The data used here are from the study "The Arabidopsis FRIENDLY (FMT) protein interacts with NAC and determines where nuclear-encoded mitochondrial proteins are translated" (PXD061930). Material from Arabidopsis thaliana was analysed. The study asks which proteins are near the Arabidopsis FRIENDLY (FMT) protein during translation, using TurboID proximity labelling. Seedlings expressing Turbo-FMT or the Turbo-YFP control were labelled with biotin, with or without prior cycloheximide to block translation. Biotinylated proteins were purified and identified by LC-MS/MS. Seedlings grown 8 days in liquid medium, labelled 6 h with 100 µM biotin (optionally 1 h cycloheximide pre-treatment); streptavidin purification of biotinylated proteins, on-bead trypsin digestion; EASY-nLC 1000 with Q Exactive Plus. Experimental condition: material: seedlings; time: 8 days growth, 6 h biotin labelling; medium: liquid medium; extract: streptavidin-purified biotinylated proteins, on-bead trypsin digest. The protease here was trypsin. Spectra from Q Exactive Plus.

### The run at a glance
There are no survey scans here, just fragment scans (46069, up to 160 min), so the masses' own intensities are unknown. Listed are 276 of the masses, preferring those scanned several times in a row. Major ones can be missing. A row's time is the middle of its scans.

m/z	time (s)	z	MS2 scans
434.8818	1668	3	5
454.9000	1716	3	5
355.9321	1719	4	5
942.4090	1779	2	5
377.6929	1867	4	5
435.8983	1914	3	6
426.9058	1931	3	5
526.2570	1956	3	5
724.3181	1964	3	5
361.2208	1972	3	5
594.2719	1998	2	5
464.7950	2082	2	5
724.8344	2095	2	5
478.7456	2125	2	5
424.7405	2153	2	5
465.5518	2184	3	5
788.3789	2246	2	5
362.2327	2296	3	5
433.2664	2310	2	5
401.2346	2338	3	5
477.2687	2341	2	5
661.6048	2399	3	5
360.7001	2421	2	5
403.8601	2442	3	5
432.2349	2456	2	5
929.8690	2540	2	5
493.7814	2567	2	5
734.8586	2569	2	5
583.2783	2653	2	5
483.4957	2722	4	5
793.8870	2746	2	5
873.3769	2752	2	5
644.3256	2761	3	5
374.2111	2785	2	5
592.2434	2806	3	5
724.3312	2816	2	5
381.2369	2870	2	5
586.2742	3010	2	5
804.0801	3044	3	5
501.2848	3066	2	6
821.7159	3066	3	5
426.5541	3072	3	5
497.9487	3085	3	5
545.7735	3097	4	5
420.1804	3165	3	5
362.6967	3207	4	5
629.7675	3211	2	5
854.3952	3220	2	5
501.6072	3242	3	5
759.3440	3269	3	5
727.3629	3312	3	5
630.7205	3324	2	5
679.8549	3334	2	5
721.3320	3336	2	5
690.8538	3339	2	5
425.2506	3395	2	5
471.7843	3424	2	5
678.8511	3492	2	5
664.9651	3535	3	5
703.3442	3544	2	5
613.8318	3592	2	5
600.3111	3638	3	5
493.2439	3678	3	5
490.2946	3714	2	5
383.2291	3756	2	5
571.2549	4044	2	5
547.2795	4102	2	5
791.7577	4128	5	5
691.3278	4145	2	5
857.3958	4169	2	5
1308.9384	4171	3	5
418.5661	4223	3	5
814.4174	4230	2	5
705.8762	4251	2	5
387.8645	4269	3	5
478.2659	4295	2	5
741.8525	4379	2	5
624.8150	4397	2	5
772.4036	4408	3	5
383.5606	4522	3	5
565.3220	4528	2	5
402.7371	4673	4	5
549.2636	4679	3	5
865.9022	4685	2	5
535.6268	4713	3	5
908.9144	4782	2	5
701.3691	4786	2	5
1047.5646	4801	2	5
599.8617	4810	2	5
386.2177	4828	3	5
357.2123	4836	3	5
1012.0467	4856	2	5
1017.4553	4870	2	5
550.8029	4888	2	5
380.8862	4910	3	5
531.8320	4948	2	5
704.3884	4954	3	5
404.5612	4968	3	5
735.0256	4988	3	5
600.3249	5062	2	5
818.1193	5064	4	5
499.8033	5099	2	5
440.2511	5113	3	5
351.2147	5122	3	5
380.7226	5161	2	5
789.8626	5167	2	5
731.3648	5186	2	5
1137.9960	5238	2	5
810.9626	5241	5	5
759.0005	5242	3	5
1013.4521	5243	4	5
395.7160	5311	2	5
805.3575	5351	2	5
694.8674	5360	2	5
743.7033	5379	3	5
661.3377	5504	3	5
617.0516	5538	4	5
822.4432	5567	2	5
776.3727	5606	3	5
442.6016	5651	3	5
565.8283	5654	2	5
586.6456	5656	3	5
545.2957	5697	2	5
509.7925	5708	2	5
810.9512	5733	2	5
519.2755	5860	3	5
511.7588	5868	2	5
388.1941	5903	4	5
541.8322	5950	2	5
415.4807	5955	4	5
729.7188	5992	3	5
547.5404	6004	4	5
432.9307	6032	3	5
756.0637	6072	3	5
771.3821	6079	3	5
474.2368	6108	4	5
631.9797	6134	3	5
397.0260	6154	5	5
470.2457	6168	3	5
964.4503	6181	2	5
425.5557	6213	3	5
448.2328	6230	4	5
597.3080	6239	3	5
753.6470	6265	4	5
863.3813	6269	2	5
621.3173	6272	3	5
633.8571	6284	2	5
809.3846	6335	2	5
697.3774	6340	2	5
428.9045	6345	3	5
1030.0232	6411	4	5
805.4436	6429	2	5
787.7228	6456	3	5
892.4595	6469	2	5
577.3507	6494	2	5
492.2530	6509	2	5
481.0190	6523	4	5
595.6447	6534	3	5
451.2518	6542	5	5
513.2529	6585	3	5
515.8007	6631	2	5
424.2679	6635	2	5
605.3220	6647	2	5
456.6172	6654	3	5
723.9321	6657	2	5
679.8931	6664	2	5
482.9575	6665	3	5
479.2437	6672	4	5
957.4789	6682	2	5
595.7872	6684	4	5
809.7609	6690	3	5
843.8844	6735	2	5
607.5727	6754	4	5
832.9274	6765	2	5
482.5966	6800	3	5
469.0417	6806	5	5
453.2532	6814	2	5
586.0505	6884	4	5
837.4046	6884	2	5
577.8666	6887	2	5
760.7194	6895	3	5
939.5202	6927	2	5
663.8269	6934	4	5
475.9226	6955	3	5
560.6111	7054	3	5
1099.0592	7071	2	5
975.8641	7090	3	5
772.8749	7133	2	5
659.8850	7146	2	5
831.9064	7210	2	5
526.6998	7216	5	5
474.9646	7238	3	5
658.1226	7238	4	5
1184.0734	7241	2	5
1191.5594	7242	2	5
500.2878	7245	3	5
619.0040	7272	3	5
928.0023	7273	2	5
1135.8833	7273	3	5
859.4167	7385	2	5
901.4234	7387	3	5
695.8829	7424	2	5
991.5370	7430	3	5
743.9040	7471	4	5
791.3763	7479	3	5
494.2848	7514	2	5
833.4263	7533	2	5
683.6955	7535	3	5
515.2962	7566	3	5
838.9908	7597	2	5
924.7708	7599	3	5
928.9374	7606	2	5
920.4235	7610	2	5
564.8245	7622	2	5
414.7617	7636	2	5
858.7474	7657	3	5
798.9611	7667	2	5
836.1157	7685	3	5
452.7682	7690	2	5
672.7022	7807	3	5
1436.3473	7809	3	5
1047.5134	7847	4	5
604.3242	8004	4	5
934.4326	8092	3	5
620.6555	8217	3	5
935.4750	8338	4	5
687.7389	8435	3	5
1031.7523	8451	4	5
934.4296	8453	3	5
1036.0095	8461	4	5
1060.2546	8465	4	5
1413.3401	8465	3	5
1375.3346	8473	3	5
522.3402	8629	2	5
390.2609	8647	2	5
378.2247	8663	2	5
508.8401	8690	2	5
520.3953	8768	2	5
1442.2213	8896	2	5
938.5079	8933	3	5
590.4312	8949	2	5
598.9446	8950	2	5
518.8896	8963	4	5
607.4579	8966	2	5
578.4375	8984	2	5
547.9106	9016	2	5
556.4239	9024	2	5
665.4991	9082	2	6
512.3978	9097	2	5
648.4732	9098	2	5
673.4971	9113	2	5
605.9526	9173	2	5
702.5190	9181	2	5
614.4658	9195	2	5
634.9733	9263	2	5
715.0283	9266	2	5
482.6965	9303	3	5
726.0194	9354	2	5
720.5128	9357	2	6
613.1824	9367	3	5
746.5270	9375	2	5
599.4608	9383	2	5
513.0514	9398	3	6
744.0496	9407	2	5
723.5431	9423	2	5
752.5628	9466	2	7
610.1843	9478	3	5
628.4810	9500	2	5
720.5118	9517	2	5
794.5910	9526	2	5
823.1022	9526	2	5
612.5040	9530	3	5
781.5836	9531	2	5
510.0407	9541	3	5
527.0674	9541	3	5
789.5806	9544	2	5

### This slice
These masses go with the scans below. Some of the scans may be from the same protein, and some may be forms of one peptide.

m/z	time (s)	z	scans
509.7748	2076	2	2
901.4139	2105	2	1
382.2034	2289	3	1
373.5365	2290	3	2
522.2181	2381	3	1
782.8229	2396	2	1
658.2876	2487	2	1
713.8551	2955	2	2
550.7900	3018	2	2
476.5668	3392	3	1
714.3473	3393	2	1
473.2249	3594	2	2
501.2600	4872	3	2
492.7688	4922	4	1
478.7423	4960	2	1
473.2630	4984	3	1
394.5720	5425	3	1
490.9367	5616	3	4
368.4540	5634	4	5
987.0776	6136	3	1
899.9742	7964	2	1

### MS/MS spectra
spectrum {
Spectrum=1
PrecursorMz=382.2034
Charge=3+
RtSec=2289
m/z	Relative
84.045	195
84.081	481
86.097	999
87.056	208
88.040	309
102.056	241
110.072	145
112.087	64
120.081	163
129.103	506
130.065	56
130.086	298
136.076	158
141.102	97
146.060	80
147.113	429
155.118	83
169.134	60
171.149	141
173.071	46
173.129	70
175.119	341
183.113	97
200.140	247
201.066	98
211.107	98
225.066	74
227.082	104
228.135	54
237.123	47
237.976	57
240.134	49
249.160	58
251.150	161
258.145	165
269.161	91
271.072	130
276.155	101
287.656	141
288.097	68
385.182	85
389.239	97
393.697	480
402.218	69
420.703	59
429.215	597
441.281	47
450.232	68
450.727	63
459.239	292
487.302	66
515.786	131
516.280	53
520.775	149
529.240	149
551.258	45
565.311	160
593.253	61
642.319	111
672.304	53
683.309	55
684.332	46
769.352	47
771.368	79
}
Labelled peaks: 147.113 y1, 276.155 y2, 389.239 y3, 402.218 y6 2+, 459.239 y7 2+, 515.786 y8 2+, 228.135 b2, 129.103 y1-H2O, 130.086 y1-NH3, 258.145 y2-H2O, 450.232 y7-H2O 2+, 450.727 y7-NH3 2+, 211.107 b2-NH3, 87.056 a1, 200.140 a2, 529.240 NREE internal, 84.045 Imm-E-H2O, 84.081 Imm-K-NH3, 86.097 Imm-L/I, 102.056 Imm-E, 112.087 Imm-R-NH3
Sequences that fit:
  NLNREELEK [99%]
Source protein: CobW C-terminal domain-containing protein (At1g80480, A0A654ESB2)

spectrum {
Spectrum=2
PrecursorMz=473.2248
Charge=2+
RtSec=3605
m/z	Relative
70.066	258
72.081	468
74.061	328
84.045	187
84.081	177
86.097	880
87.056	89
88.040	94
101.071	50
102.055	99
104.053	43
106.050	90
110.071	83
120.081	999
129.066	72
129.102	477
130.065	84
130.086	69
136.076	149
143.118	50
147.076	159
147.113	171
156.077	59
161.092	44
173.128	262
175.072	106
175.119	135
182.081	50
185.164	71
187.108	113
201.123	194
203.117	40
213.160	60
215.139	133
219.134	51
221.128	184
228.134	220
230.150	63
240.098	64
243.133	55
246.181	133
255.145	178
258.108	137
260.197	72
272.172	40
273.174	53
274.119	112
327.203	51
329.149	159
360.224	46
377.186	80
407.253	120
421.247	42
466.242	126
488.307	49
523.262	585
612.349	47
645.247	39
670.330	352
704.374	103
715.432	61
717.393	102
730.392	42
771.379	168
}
Labelled peaks: 175.119 y1, 466.242 y4, 523.262 y5, 670.330 y6, 771.379 y7, 175.072 b2, 377.186 y7-H2O 2+, 258.108 b3-H2O, 147.076 a2, 74.061 Imm-T, 120.081 Imm-F
Sequences that fit:
  SSTFGSGFR [99%]
Source protein: Eukaryotic translation initiation factor 4B2 (EIF4B2, Q9SAD7)

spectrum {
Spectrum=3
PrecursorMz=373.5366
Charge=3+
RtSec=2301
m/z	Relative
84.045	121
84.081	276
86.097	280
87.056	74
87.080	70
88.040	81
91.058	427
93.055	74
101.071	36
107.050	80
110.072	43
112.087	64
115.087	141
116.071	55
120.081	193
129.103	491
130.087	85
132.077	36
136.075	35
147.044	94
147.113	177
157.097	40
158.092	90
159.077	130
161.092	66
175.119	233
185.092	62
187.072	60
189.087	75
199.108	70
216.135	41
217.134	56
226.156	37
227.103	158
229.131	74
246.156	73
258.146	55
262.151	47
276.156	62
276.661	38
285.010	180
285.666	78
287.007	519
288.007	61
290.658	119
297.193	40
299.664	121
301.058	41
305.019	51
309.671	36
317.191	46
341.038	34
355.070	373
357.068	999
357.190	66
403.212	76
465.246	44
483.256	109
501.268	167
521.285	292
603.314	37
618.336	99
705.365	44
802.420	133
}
Labelled peaks: 175.119 y1, 246.156 y2, 317.191 y3, 521.285 y5, 618.336 y6, 309.671 y6 2+, 705.365 y7, 189.087 b2, 501.268 b5, 299.664 b6 2+, 802.420 b8, 158.092 y1-NH3, 229.131 y2-NH3, 357.190 y4-NH3, 199.108 b4-NH3 2+, 483.256 b5-H2O, 290.658 b6-H2O 2+, 161.092 a2, 84.081 Imm-K-NH3, 112.087 Imm-R-NH3, 120.081 Imm-F
Sequences that fit:
  TSKPSPFGAAR [99%]
Source protein: Eukaryotic translation initiation factor 4B2 (EIF4B2, Q9SAD7)

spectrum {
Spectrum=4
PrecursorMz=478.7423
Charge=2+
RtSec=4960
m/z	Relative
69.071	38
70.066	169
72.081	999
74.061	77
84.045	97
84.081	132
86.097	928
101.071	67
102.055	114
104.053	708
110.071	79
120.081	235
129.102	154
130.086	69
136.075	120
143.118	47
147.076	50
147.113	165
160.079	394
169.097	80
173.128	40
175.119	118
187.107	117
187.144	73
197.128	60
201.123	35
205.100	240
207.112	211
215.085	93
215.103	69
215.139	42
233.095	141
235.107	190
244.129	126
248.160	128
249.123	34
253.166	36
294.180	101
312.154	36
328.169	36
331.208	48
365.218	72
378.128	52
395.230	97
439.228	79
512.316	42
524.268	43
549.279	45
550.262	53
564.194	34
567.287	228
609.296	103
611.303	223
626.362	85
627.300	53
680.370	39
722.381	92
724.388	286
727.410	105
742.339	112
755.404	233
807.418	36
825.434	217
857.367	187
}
Labelled peaks: 147.113 y1, 248.160 y2, 395.230 y3, 524.268 y4, 611.303 y5, 724.388 y6, 825.434 y7, 233.095 b2, 129.102 y1-H2O, 130.086 y1-NH3, 807.418 y7-H2O, 215.085 b2-H2O, 328.169 b3-H2O, 205.100 a2, 74.061 Imm-T, 84.045 Imm-E-H2O, 84.081 Imm-K-NH3, 86.097 Imm-L/I, 102.055 Imm-E, 104.053 Imm-M, 120.081 Imm-F
Sequences that fit:
  MTLSEFTK [99%]
Source protein: Eukaryotic translation initiation factor 4B2 (EIF4B2, Q9SAD7)

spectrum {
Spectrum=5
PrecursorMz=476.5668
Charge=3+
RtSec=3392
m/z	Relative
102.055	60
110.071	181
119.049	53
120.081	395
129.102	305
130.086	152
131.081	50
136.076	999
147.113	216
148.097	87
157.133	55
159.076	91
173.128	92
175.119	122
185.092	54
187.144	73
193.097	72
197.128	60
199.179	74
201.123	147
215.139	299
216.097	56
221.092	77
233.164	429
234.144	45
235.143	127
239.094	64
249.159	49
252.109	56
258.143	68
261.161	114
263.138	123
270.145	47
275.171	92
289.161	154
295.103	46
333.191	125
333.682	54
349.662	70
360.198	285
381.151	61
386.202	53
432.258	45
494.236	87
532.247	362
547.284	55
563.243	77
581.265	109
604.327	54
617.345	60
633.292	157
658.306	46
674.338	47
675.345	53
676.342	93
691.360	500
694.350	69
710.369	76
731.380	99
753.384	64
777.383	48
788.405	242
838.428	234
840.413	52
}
Labelled peaks: 175.119 y1, 289.161 y3, 360.198 y4, 532.247 y6, 633.292 y7, 252.109 b3, 381.151 b4, 494.236 b5, 581.265 b6, 694.350 b7, 676.342 b7-H2O, 777.383 b8-H2O, 102.055 Imm-E, 110.071 Imm-H
Sequences that fit:
  GGHELSLTTGN[Deamidated]AGGR [98%]
Source protein: Superoxide dismutase [Cu-Zn] 2, chloroplastic (CSD2, O78310)

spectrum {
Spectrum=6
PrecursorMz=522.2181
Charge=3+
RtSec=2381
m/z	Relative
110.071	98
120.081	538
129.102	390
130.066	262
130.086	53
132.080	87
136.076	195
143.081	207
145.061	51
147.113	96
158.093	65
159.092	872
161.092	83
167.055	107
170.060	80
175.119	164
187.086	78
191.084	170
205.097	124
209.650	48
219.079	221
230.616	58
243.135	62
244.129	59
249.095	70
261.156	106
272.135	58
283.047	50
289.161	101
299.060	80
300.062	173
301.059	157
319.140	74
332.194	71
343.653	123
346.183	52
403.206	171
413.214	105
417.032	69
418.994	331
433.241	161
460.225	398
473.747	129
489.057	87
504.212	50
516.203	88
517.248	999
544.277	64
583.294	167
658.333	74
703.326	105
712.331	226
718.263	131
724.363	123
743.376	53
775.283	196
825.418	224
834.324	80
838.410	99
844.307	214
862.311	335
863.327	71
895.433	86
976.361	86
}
Labelled peaks: 175.119 y1, 289.161 y3, 346.183 y4, 403.206 y5, 460.225 y6, 230.616 y6 2+, 517.248 y7, 703.326 y8, 272.135 b2, 516.203 b4, 718.263 b6, 775.283 b7, 862.311 b8, 158.093 y1-NH3, 343.653 y8-NH3 2+, 844.307 b8-H2O, 834.324 a8, 145.061 GS internal, 159.092 Imm-W
Sequences that fit:
  DREDSDGSWGGGGGGR [99%]
Source protein: Eukaryotic translation initiation factor 4B2 (EIF4B2, Q9SAD7)

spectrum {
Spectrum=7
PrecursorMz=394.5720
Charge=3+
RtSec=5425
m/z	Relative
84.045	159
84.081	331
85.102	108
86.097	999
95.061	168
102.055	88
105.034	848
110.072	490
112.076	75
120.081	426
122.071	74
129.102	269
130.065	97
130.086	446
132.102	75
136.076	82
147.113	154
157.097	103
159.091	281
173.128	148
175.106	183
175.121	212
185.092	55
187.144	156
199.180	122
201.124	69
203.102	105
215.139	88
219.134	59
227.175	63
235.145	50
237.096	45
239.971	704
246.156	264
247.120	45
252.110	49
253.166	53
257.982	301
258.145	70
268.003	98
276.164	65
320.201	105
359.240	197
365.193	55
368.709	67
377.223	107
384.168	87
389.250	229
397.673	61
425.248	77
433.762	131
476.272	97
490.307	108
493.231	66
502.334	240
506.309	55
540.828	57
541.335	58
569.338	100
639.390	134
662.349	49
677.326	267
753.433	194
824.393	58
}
Labelled peaks: 175.121 y1, 276.164 y2, 389.250 y3, 502.334 y4, 639.390 y5, 320.201 y5 2+, 753.433 y6, 377.223 y6 2+, 433.762 y7 2+, 490.307 y8 2+, 540.828 y9 2+, 203.102 b2, 368.709 y6-NH3 2+, 425.248 y7-NH3 2+, 185.092 b2-H2O, 662.349 b6-H2O, 175.106 a2, 365.193 LNH internal, 86.097 Imm-L/I, 110.072 Imm-H, 541.335 y9 2+ isotope
Sequences that fit:
  TTLLNHILTR [99%]
Source protein: CobW C-terminal domain-containing protein (At1g80480, A0A654ESB2)

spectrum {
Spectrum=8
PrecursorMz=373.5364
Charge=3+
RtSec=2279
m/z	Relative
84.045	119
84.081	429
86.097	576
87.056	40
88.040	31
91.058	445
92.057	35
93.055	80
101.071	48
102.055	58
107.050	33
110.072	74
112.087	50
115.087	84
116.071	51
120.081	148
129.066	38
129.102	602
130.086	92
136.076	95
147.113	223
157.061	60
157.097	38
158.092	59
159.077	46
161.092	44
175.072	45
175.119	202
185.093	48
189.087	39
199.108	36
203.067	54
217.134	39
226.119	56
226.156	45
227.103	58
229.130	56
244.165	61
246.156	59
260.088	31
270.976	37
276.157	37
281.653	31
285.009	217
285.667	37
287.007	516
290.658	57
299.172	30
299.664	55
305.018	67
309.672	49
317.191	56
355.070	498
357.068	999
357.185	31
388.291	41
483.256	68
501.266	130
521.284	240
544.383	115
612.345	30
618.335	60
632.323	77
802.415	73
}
Same precursor as scan 3 and at about the same time. Recurring here: that scan's b6 2+, b8, y1, y2, y3, y5, y6 and y6 2+.
Labelled peaks: 175.119 y1, 246.156 y2, 317.191 y3, 521.284 y5, 618.335 y6, 309.672 y6 2+, 189.087 b2, 501.266 b5, 299.664 b6 2+, 802.415 b8, 158.092 y1-NH3, 229.130 y2-NH3, 357.185 y4-NH3, 299.172 b3-H2O, 199.108 b4-NH3 2+, 483.256 b5-H2O, 290.658 b6-H2O 2+, 161.092 a2, 84.081 Imm-K-NH3, 112.087 Imm-R-NH3, 120.081 Imm-F
Sequences that fit:
  TSKPSPFGAAR [99%]
Source protein: Eukaryotic translation initiation factor 4B2 (EIF4B2, Q9SAD7)

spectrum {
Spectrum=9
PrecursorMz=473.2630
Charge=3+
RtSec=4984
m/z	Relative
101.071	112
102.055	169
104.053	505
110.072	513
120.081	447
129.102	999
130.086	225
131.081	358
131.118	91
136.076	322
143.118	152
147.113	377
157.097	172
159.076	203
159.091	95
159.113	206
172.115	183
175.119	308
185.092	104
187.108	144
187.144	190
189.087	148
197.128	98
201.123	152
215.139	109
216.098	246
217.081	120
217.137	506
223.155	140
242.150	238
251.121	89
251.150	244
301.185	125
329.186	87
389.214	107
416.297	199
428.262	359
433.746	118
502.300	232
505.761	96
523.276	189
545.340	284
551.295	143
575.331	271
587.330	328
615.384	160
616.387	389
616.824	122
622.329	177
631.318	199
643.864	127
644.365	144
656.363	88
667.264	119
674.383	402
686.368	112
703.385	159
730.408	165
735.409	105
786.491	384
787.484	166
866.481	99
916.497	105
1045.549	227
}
Labelled peaks: 147.113 y1, 416.297 y3, 545.340 y4, 674.383 y5, 916.497 y7, 1045.549 y8, 523.276 y8 2+, 587.330 y9 2+, 643.864 y10 2+, 631.318 b5, 129.102 y1-H2O, 130.086 y1-NH3, 656.363 y5-H2O, 329.186 y5-NH3 2+, 217.137 a2, 102.055 Imm-E, 104.053 Imm-M, 644.365 y10 2+ isotope
Sequences that fit:
  MLKEEIEELRK [99%]
Source protein: Eukaryotic translation initiation factor 4B2 (EIF4B2, Q9SAD7) (or a close relative)

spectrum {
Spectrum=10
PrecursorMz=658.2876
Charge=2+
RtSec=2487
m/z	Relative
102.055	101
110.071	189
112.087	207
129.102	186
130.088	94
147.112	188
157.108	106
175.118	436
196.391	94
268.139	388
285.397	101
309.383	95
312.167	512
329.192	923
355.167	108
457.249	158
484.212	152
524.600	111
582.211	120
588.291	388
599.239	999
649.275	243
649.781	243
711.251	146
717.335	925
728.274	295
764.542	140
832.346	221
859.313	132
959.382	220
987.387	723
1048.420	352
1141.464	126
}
Labelled peaks: 175.118 y1, 329.192 y3, 457.249 y4, 588.291 y5, 717.335 y6, 832.346 y7, 1048.420 y9, 268.139 b2, 355.167 b3, 484.212 b4, 599.239 b5, 728.274 b6, 859.313 b7, 987.387 b8, 1141.464 b10, 157.108 y1-H2O, 312.167 y3-NH3, 582.211 b5-NH3, 711.251 b6-NH3, 959.382 a8, 649.275 p-H2O 2+, 649.781 p-NH3 2+, 102.055 Imm-E, 112.087 Imm-R-NH3
Sequences that fit:
  [Gln->pyro-Glu]-QRSEDEMQPGR [99%]
Source protein: Eukaryotic translation initiation factor 4B2 (EIF4B2, Q9SAD7)

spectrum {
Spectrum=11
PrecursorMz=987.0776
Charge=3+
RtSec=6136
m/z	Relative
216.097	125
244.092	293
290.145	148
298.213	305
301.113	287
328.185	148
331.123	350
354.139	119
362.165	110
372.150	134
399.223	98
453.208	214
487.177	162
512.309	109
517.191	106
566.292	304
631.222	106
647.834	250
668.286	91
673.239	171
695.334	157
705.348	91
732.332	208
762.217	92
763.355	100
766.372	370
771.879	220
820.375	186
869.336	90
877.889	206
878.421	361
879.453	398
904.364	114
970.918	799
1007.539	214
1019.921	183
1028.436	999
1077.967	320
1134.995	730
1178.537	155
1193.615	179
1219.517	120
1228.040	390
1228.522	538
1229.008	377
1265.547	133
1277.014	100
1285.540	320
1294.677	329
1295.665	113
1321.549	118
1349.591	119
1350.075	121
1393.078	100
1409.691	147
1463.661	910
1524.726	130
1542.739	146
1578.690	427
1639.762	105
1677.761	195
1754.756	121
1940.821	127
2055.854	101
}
Labelled peaks: 290.145 y2, 453.208 y3, 566.292 y4, 695.334 y5, 766.372 y6, 879.453 y7, 1007.539 y8, 1193.615 y10, 1294.677 y11, 647.834 y11 2+, 1409.691 y12, 705.348 y12 2+, 1524.726 y13, 1639.762 y14, 820.375 y14 2+, 1754.756 y15, 877.889 y15 2+, 1940.821 y17, 970.918 y17 2+, 2055.854 y18, 1028.436 y18 2+, 1077.967 y19 2+, 1134.995 y20 2+, 1285.540 y23 2+, 904.364 b10, 1019.921 y18-NH3 2+, 1219.517 y22-NH3 2+, 1277.014 y23-NH3 2+, 244.092 b3-H2O, 301.113 b4-H2O, 372.150 b5-H2O, 487.177 b6-H2O, 673.239 b8-H2O, 216.097 SGA internal, 331.123 SGAD internal
Sequences that fit:
  SSSGADGENVDGEDDDDTGEKLAELYDR [99%]
Source protein: ABC transporter F family member 4 (ABCF4, Q9M1H3)
Looks chimeric with: LAIVDPTSGDQPLYNEDK, charge 2, m/z 987.99; its peaks: 298.213 b3, 512.309 b5, 668.286 y5, 878.421 y7, 1178.537 y10, 1463.661 y13, 1578.690 y14, 1677.761 y15

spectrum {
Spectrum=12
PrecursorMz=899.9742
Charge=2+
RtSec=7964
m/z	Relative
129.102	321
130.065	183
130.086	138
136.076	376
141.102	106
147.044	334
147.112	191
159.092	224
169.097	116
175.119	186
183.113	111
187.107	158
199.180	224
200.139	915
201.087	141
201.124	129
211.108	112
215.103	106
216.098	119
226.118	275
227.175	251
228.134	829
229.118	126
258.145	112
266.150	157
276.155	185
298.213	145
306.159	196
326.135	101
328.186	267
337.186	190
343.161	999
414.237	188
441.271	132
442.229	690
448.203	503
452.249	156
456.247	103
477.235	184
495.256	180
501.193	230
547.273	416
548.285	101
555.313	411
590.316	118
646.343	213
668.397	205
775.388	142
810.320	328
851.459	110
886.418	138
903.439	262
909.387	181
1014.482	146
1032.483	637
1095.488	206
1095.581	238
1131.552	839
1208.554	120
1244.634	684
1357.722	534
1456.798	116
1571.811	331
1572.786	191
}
Labelled peaks: 147.112 y1, 276.155 y2, 448.203 y4, 547.273 y5, 646.343 y6, 775.388 y7, 903.439 y8, 1032.483 y9, 1131.552 y10, 1244.634 y11, 1357.722 y12, 1456.798 y13, 1571.811 y14, 228.134 b2, 343.161 b3, 442.229 b4, 555.313 b5, 668.397 b6, 129.102 y1-H2O, 130.086 y1-NH3, 258.145 y2-H2O, 886.418 y8-NH3, 1014.482 y9-H2O, 211.108 b2-NH3, 326.135 b3-NH3, 200.139 a2, 414.237 a4, 187.107 DV-CO internal, 199.180 LL-CO internal, 201.124 ID-CO internal, 215.103 DV internal, 227.175 LL internal, 229.118 ID internal, 328.186 IDV internal, 441.271 IDVL internal, 456.247 QEVV internal
Sequences that fit:
  NIDVLLVEQEVVGDEK [99%]
Source protein: ABC transporter F family member 4 (ABCF4, Q9M1H3)

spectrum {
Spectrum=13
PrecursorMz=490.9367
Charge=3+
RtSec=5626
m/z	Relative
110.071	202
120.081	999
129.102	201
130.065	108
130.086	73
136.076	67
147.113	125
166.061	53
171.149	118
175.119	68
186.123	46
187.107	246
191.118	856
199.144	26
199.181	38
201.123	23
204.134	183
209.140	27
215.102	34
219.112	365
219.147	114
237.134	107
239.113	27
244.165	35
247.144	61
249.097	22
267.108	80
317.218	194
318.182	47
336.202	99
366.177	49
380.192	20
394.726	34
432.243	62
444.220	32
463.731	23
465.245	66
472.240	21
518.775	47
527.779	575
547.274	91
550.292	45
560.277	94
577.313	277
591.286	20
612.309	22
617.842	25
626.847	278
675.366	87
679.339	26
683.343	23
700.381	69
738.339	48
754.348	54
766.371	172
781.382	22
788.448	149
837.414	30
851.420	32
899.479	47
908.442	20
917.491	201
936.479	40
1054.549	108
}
Labelled peaks: 147.113 y1, 204.134 y2, 317.218 y3, 432.243 y4, 547.274 y5, 675.366 y6, 788.448 y7, 394.726 y7 2+, 917.491 y8, 1054.549 y9, 527.779 y9 2+, 577.313 y10 2+, 626.847 y11 2+, 700.381 y12 2+, 219.112 b2, 318.182 b3, 683.343 b6, 129.102 y1-H2O, 130.086 y1-NH3, 186.123 y2-H2O, 187.107 y2-NH3, 899.479 y8-H2O, 518.775 y9-H2O 2+, 617.842 y11-H2O 2+, 191.118 a2, 171.149 VV-CO internal, 199.144 VV internal, 209.140 VH-CO internal, 219.147 FV-CO internal, 237.134 VH internal, 239.113 HE-CO internal, 247.144 FV internal, 249.097 HE-H2O internal, 267.108 HE internal, 336.202 VVH internal, 366.177 VHE internal, 380.192 HEL internal, 465.245 VVHE internal, 472.240 LKDD internal, 110.071 Imm-H, 120.081 Imm-F
Sequences that fit:
  AFVVHELKDDLGK [99%]
Source protein: Superoxide dismutase [Cu-Zn] 2, chloroplastic (CSD2, O78310)

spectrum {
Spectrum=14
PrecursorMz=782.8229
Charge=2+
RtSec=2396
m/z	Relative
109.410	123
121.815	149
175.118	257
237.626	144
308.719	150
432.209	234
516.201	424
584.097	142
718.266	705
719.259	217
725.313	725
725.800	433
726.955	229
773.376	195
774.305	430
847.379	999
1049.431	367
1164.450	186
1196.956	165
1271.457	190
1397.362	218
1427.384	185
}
Same neutral mass as scan 6, in a different charge state and at about the same time. Recurring here: scan 6's b4, b6 and y1.
Labelled peaks: 175.118 y1, 847.379 y10, 1049.431 y12, 1164.450 y13, 725.313 y15 2+, 516.201 b4, 718.266 b6, 774.305 p-NH3 2+
Sequences that fit:
  DREDSDGSWGGGGGGR [90%]
Source protein: Eukaryotic translation initiation factor 4B2 (EIF4B2, Q9SAD7)

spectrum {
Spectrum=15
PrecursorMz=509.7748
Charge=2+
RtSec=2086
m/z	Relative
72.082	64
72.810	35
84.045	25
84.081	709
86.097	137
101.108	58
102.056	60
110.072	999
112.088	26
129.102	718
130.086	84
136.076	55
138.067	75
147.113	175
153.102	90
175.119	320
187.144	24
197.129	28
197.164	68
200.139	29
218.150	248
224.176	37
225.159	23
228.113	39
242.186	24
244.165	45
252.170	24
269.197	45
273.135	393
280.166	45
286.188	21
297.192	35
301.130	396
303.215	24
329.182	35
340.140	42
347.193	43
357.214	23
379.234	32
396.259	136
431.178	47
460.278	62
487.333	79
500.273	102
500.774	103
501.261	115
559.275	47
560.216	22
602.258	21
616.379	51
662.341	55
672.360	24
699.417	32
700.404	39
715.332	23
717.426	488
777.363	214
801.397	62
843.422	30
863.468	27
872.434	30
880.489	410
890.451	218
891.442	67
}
Labelled peaks: 147.113 y1, 218.150 y2, 347.193 y3, 460.278 y4, 662.341 y6, 777.363 y7, 890.451 y8, 242.186 b2, 357.214 b3, 559.275 b5, 672.360 b6, 801.397 b7, 872.434 b8, 129.102 y1-H2O, 130.086 y1-NH3, 200.139 y2-H2O, 329.182 y3-H2O, 224.176 b2-H2O, 225.159 b2-NH3, 101.108 a1, 500.774 p-H2O 2+, 501.261 p-NH3 2+, 431.178 LDSD internal, 84.045 Imm-E-H2O, 84.081 Imm-K-NH3, 86.097 Imm-L/I, 102.056 Imm-E
Sequences that fit:
  KLDSDIEAK [50%]
  KIDSDIEAK [50%]
Source protein: Eukaryotic translation initiation factor 4B2 (EIF4B2, Q9SAD7)
Looks chimeric with: HYTEAIKR, charge 2, m/z 509.28; its peaks: 175.119 y1, 301.130 b2, 303.215 y2, 487.333 y4, 602.258 b5, 616.379 y5, 717.426 y6, 880.489 y7

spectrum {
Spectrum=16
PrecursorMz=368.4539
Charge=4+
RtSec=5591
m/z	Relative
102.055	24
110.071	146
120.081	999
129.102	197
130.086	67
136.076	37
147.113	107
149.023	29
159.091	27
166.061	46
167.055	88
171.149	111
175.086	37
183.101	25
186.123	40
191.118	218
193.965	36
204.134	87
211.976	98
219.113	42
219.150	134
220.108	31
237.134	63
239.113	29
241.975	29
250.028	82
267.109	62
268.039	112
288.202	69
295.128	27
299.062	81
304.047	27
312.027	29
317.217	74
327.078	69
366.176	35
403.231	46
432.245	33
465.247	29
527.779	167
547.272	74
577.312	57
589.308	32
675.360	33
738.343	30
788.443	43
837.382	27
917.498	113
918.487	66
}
Same neutral mass as scan 13, in a different charge state. Recurring here: that scan's y3, y4, y5, y6, y7, y8, y9 2+ and y10 2+.
Labelled peaks: 147.113 y1, 204.134 y2, 317.217 y3, 432.245 y4, 547.272 y5, 675.360 y6, 788.443 y7, 917.498 y8, 527.779 y9 2+, 577.312 y10 2+, 219.113 b2, 129.102 y1-H2O, 130.086 y1-NH3, 186.123 y2-H2O, 191.118 a2, 237.134 VH internal, 239.113 HE-CO internal, 267.109 HE internal, 366.176 VHE internal, 465.247 VVHE internal, 102.055 Imm-E, 110.071 Imm-H, 120.081 Imm-F
Sequences that fit:
  AFVVHELKDDLGK [99%]
Source protein: Superoxide dismutase [Cu-Zn] 2, chloroplastic (CSD2, O78310)

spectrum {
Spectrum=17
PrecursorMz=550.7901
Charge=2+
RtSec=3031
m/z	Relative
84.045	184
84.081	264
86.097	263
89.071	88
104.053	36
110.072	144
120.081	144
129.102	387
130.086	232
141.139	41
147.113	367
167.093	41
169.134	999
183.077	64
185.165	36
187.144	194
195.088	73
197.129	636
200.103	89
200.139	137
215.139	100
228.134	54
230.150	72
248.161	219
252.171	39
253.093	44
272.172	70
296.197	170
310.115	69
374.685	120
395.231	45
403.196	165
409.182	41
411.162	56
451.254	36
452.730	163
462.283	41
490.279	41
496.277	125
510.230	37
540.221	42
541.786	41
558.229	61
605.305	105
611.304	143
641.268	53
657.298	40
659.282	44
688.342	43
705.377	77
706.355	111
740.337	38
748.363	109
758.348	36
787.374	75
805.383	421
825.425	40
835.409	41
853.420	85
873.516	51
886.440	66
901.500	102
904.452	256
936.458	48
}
Against scan 4, the neutral mass is about 144.10 Da heavier. Recurring here: scan 4's y1, y2, y3, y5 and y7.
Labelled peaks: 147.113 y1, 248.161 y2, 395.231 y3, 611.304 y5, 825.425 y7, 490.279 b4, 706.355 b6, 853.420 b7, 129.102 y1-H2O, 130.086 y1-NH3, 230.150 y2-H2O, 688.342 b6-H2O, 835.409 b7-H2O, 936.458 b8-H2O, 541.786 p-H2O 2+, 84.045 Imm-E-H2O, 84.081 Imm-K-NH3, 86.097 Imm-L/I, 104.053 Imm-M, 120.081 Imm-F
Sequences that fit:
  KM[Oxidation]TLSEFTK [90%]
Source protein: Eukaryotic translation initiation factor 4B2 (EIF4B2, Q9SAD7)

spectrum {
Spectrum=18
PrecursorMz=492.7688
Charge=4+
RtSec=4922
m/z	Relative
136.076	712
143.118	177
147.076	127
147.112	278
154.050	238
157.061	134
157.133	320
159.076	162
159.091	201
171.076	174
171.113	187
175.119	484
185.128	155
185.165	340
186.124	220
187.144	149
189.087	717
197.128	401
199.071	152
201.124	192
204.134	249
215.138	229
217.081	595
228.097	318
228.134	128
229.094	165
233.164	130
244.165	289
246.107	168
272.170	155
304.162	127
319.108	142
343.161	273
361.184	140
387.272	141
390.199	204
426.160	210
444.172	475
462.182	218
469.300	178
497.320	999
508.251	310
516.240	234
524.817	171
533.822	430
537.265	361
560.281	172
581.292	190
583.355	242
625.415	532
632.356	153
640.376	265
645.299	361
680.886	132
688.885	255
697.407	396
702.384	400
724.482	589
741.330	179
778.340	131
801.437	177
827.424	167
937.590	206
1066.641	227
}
Labelled peaks: 147.112 y1, 244.165 y2, 497.320 y4, 625.415 y5, 724.482 y6, 937.590 y8, 469.300 y8 2+, 1066.641 y9, 533.822 y9 2+, 583.355 y10 2+, 640.376 y11 2+, 217.081 b2, 462.182 b5, 524.817 y9-H2O 2+, 688.885 y12-NH3 2+, 199.071 b2-H2O, 444.172 b5-H2O, 189.087 a2, 157.133 AL-CO internal, 159.076 SA internal, 185.128 AL internal, 228.097 SSA-H2O internal, 228.134 LN internal, 229.094 NN internal, 246.107 SSA internal, 343.161 NVE internal
Sequences that fit:
  SESSALNNVENVVKPRPK [99%]
Source protein: Eukaryotic translation initiation factor 4B2 (EIF4B2, Q9SAD7)

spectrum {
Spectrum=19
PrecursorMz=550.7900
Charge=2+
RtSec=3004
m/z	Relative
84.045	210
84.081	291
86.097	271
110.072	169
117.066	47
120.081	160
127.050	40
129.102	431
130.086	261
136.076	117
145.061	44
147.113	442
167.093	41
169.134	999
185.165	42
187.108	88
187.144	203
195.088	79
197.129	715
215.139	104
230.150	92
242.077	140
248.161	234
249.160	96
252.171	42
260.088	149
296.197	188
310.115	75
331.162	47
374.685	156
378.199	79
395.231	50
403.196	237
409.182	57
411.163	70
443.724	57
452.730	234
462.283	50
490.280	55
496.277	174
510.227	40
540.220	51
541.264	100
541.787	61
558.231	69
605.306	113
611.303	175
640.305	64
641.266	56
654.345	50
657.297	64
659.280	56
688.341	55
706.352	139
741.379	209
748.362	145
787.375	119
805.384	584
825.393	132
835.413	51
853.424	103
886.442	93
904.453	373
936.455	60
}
The same precursor as scan 17 and at about the same time. Shared peaks include scan 17's b6, b7, y1, y2, y3 and y5.
Labelled peaks: 147.113 y1, 248.161 y2, 395.231 y3, 611.303 y5, 706.352 b6, 853.424 b7, 129.102 y1-H2O, 130.086 y1-NH3, 230.150 y2-H2O, 378.199 y3-NH3, 688.341 b6-H2O, 835.413 b7-H2O, 936.455 b8-H2O, 541.787 p-H2O 2+, 84.045 Imm-E-H2O, 84.081 Imm-K-NH3, 86.097 Imm-L/I, 120.081 Imm-F
Sequences that fit:
  KM[Oxidation]TLSEFTK [90%]
Source protein: Eukaryotic translation initiation factor 4B2 (EIF4B2, Q9SAD7)

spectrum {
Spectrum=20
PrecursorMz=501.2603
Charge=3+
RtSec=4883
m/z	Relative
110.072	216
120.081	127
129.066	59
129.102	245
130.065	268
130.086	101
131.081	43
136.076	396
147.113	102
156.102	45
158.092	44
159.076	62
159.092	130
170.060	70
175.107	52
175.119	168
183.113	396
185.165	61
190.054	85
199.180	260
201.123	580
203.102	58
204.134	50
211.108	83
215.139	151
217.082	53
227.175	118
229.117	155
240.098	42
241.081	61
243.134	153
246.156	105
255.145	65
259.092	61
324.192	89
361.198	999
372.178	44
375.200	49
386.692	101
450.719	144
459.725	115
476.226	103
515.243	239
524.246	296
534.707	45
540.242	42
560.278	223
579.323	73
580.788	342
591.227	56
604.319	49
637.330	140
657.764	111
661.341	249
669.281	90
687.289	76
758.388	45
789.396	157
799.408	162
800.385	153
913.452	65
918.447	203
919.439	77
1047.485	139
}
Labelled peaks: 175.119 y1, 361.198 y2, 476.226 y3, 604.319 y4, 661.341 y5, 789.396 y6, 918.447 y7, 459.725 y7 2+, 1047.485 y8, 524.246 y8 2+, 580.788 y9 2+, 637.330 y10 2+, 229.117 b2, 158.092 y1-NH3, 386.692 y6-NH3 2+, 450.719 y7-H2O 2+, 515.243 y8-H2O 2+, 211.108 b2-H2O, 324.192 b3-H2O, 201.123 a2, 199.180 LL-CO internal, 215.139 LE-CO internal, 227.175 LL internal, 241.081 EE-H2O internal, 243.134 LE internal, 259.092 EE internal, 372.178 LEE internal, 159.092 Imm-W
Sequences that fit:
  EVLLEEQGKDWR [99%]
Source protein: Eukaryotic translation initiation factor 4B2 (EIF4B2, Q9SAD7) (or a close relative)

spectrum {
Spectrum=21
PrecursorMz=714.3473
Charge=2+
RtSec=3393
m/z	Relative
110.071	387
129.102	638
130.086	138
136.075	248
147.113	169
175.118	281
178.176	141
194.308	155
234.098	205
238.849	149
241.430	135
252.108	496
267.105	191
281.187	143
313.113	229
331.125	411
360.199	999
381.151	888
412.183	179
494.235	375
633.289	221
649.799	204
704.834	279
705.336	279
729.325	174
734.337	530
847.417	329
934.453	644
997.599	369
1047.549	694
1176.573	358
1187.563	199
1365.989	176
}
Same neutral mass as scan 5, in a different charge state and at about the same time. Recurring here: that scan's b3, b4, b5, y1, y4 and y7.
Labelled peaks: 175.118 y1, 360.199 y4, 633.289 y7, 734.337 y8, 847.417 y9, 934.453 y10, 1047.549 y11, 1176.573 y12, 252.108 b3, 381.151 b4, 494.235 b5, 234.098 b3-H2O, 705.336 p-H2O 2+, 110.071 Imm-H
Sequences that fit:
  GGHELSLTTGN[Deamidated]AGGR [98%]
Source protein: Superoxide dismutase [Cu-Zn] 2, chloroplastic (CSD2, O78310)

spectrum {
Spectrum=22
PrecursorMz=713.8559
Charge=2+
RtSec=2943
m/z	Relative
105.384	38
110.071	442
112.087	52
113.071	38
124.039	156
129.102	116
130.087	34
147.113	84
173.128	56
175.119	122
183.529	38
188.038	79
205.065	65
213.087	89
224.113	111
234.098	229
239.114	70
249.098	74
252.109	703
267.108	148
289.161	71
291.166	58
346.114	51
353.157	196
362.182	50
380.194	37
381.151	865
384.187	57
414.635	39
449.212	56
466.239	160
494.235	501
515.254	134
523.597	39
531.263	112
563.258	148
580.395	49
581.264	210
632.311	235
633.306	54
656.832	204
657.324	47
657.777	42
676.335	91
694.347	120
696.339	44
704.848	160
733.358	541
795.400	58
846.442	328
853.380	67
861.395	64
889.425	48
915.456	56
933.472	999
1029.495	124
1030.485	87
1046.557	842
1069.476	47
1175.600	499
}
Relative to scan 5, the neutral mass is about 0.98 Da lighter. The peaks in common include scan 5's b3, b4, b5, b6, b7, y1 and y3. Moved by the same mass: that scan's y6 to 531.263, y7 to 632.311.
Labelled peaks: 175.119 y1, 289.161 y3, 531.263 y6, 632.311 y7, 733.358 y8, 846.442 y9, 933.472 y10, 1046.557 y11, 1175.600 y12, 656.832 y13 2+, 252.109 b3, 381.151 b4, 494.235 b5, 581.264 b6, 694.347 b7, 795.400 b8, 915.456 y10-H2O, 234.098 b3-H2O, 563.258 b6-H2O, 676.335 b7-H2O, 224.113 a3, 353.157 a4, 466.239 a5, 704.848 p-H2O 2+, 239.114 HE-CO internal, 249.098 HE-H2O internal, 267.108 HE internal, 362.182 HEL-H2O internal, 380.194 HEL internal, 110.071 Imm-H, 112.087 Imm-R-NH3
Sequences that fit:
  GGHELSLTTGNAGGR [99%]
Source protein: Superoxide dismutase [Cu-Zn] 2, chloroplastic (CSD2, O78310)

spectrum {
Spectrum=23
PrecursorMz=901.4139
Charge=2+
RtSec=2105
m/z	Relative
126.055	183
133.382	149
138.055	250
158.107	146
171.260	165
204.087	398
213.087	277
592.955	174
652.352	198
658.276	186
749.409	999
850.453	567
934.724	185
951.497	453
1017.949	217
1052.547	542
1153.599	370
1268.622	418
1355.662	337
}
Labelled peaks: 652.352 y6, 749.409 y7, 850.453 y8, 951.497 y9, 1052.547 y10, 1153.599 y11, 1268.622 y12, 1355.662 y13, 213.087 b2-H2O
Sequences that fit:
  ETESSDTTTTPTTTTTK [99%]
Source protein: Uncharacterized protein At1g09520 (At1g09520, Q0WLC9)

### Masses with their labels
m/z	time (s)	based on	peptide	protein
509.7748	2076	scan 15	KLDSDIEAK (I or L uncertain)	EIF4B2
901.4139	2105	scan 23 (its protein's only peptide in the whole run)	ETESSDTTTTPTTTTTK	Uncharacterized protein At1g09520 (Q0WLC9) (rests on one peptide)
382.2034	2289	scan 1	NLNREELEK	CobW C-terminal domain-containing protein (A0A654ESB2)
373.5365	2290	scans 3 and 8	TSKPSPFGAAR	EIF4B2
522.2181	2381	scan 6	DREDSDGSWGGGGGGR	EIF4B2
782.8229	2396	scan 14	DREDSDGSWGGGGGGR	EIF4B2
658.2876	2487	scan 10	[Gln->pyro-Glu]-QRSEDEMQPGR	EIF4B2
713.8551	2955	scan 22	GGHELSLTTGNAGGR	CSD2
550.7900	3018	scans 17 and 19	KM[Oxidation]TLSEFTK	EIF4B2
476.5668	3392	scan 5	GGHELSLTTGN[Deamidated]AGGR	CSD2
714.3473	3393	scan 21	GGHELSLTTGN[Deamidated]AGGR	CSD2
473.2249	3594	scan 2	SSTFGSGFR	EIF4B2
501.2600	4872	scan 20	EVLLEEQGKDWR	EIF4B2 (or a close relative)
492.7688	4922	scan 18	SESSALNNVENVVKPRPK	EIF4B2
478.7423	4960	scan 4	MTLSEFTK	EIF4B2
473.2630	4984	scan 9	MLKEEIEELRK	EIF4B2 (or a close relative)
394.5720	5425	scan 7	TTLLNHILTR	CobW C-terminal domain-containing protein (A0A654ESB2)
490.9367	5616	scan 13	AFVVHELKDDLGK	CSD2
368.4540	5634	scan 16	AFVVHELKDDLGK	CSD2
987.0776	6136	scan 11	SSSGADGENVDGEDDDDTGEKLAELYDR	ABCF4
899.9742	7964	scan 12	NIDVLLVEQEVVGDEK	ABCF4

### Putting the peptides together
- Scans 1 and 7: 2 peptides of CobW C-terminal domain-containing protein (At1g80480, A0A654ESB2). These scans cover residues 103-112 and 429-437 of its 444 residues.
- Scans 2, 3, 4, 6, 8, 9, 10, 14, 15, 17, 18, 19 and 20: 10 peptides of Eukaryotic translation initiation factor 4B2 (EIF4B2, Q9SAD7). These scans cover residues 53-61, 86-96, 119-134, 234-242, 289-299, 314-322, 345-362, 373-384 and 405-415 of its 549 residues. 2 of the peptides could also come from a close relative.
- Scans 5, 13, 16, 21 and 22: 2 peptides of Superoxide dismutase [Cu-Zn] 2, chloroplastic (CSD2, O78310). These scans cover residues 178-205 of its 216 residues.
- Scans 11 and 12: 2 peptides of ABC transporter F family member 4 (ABCF4, Q9M1H3). These scans cover residues 218-233 and 259-286 of its 723 residues.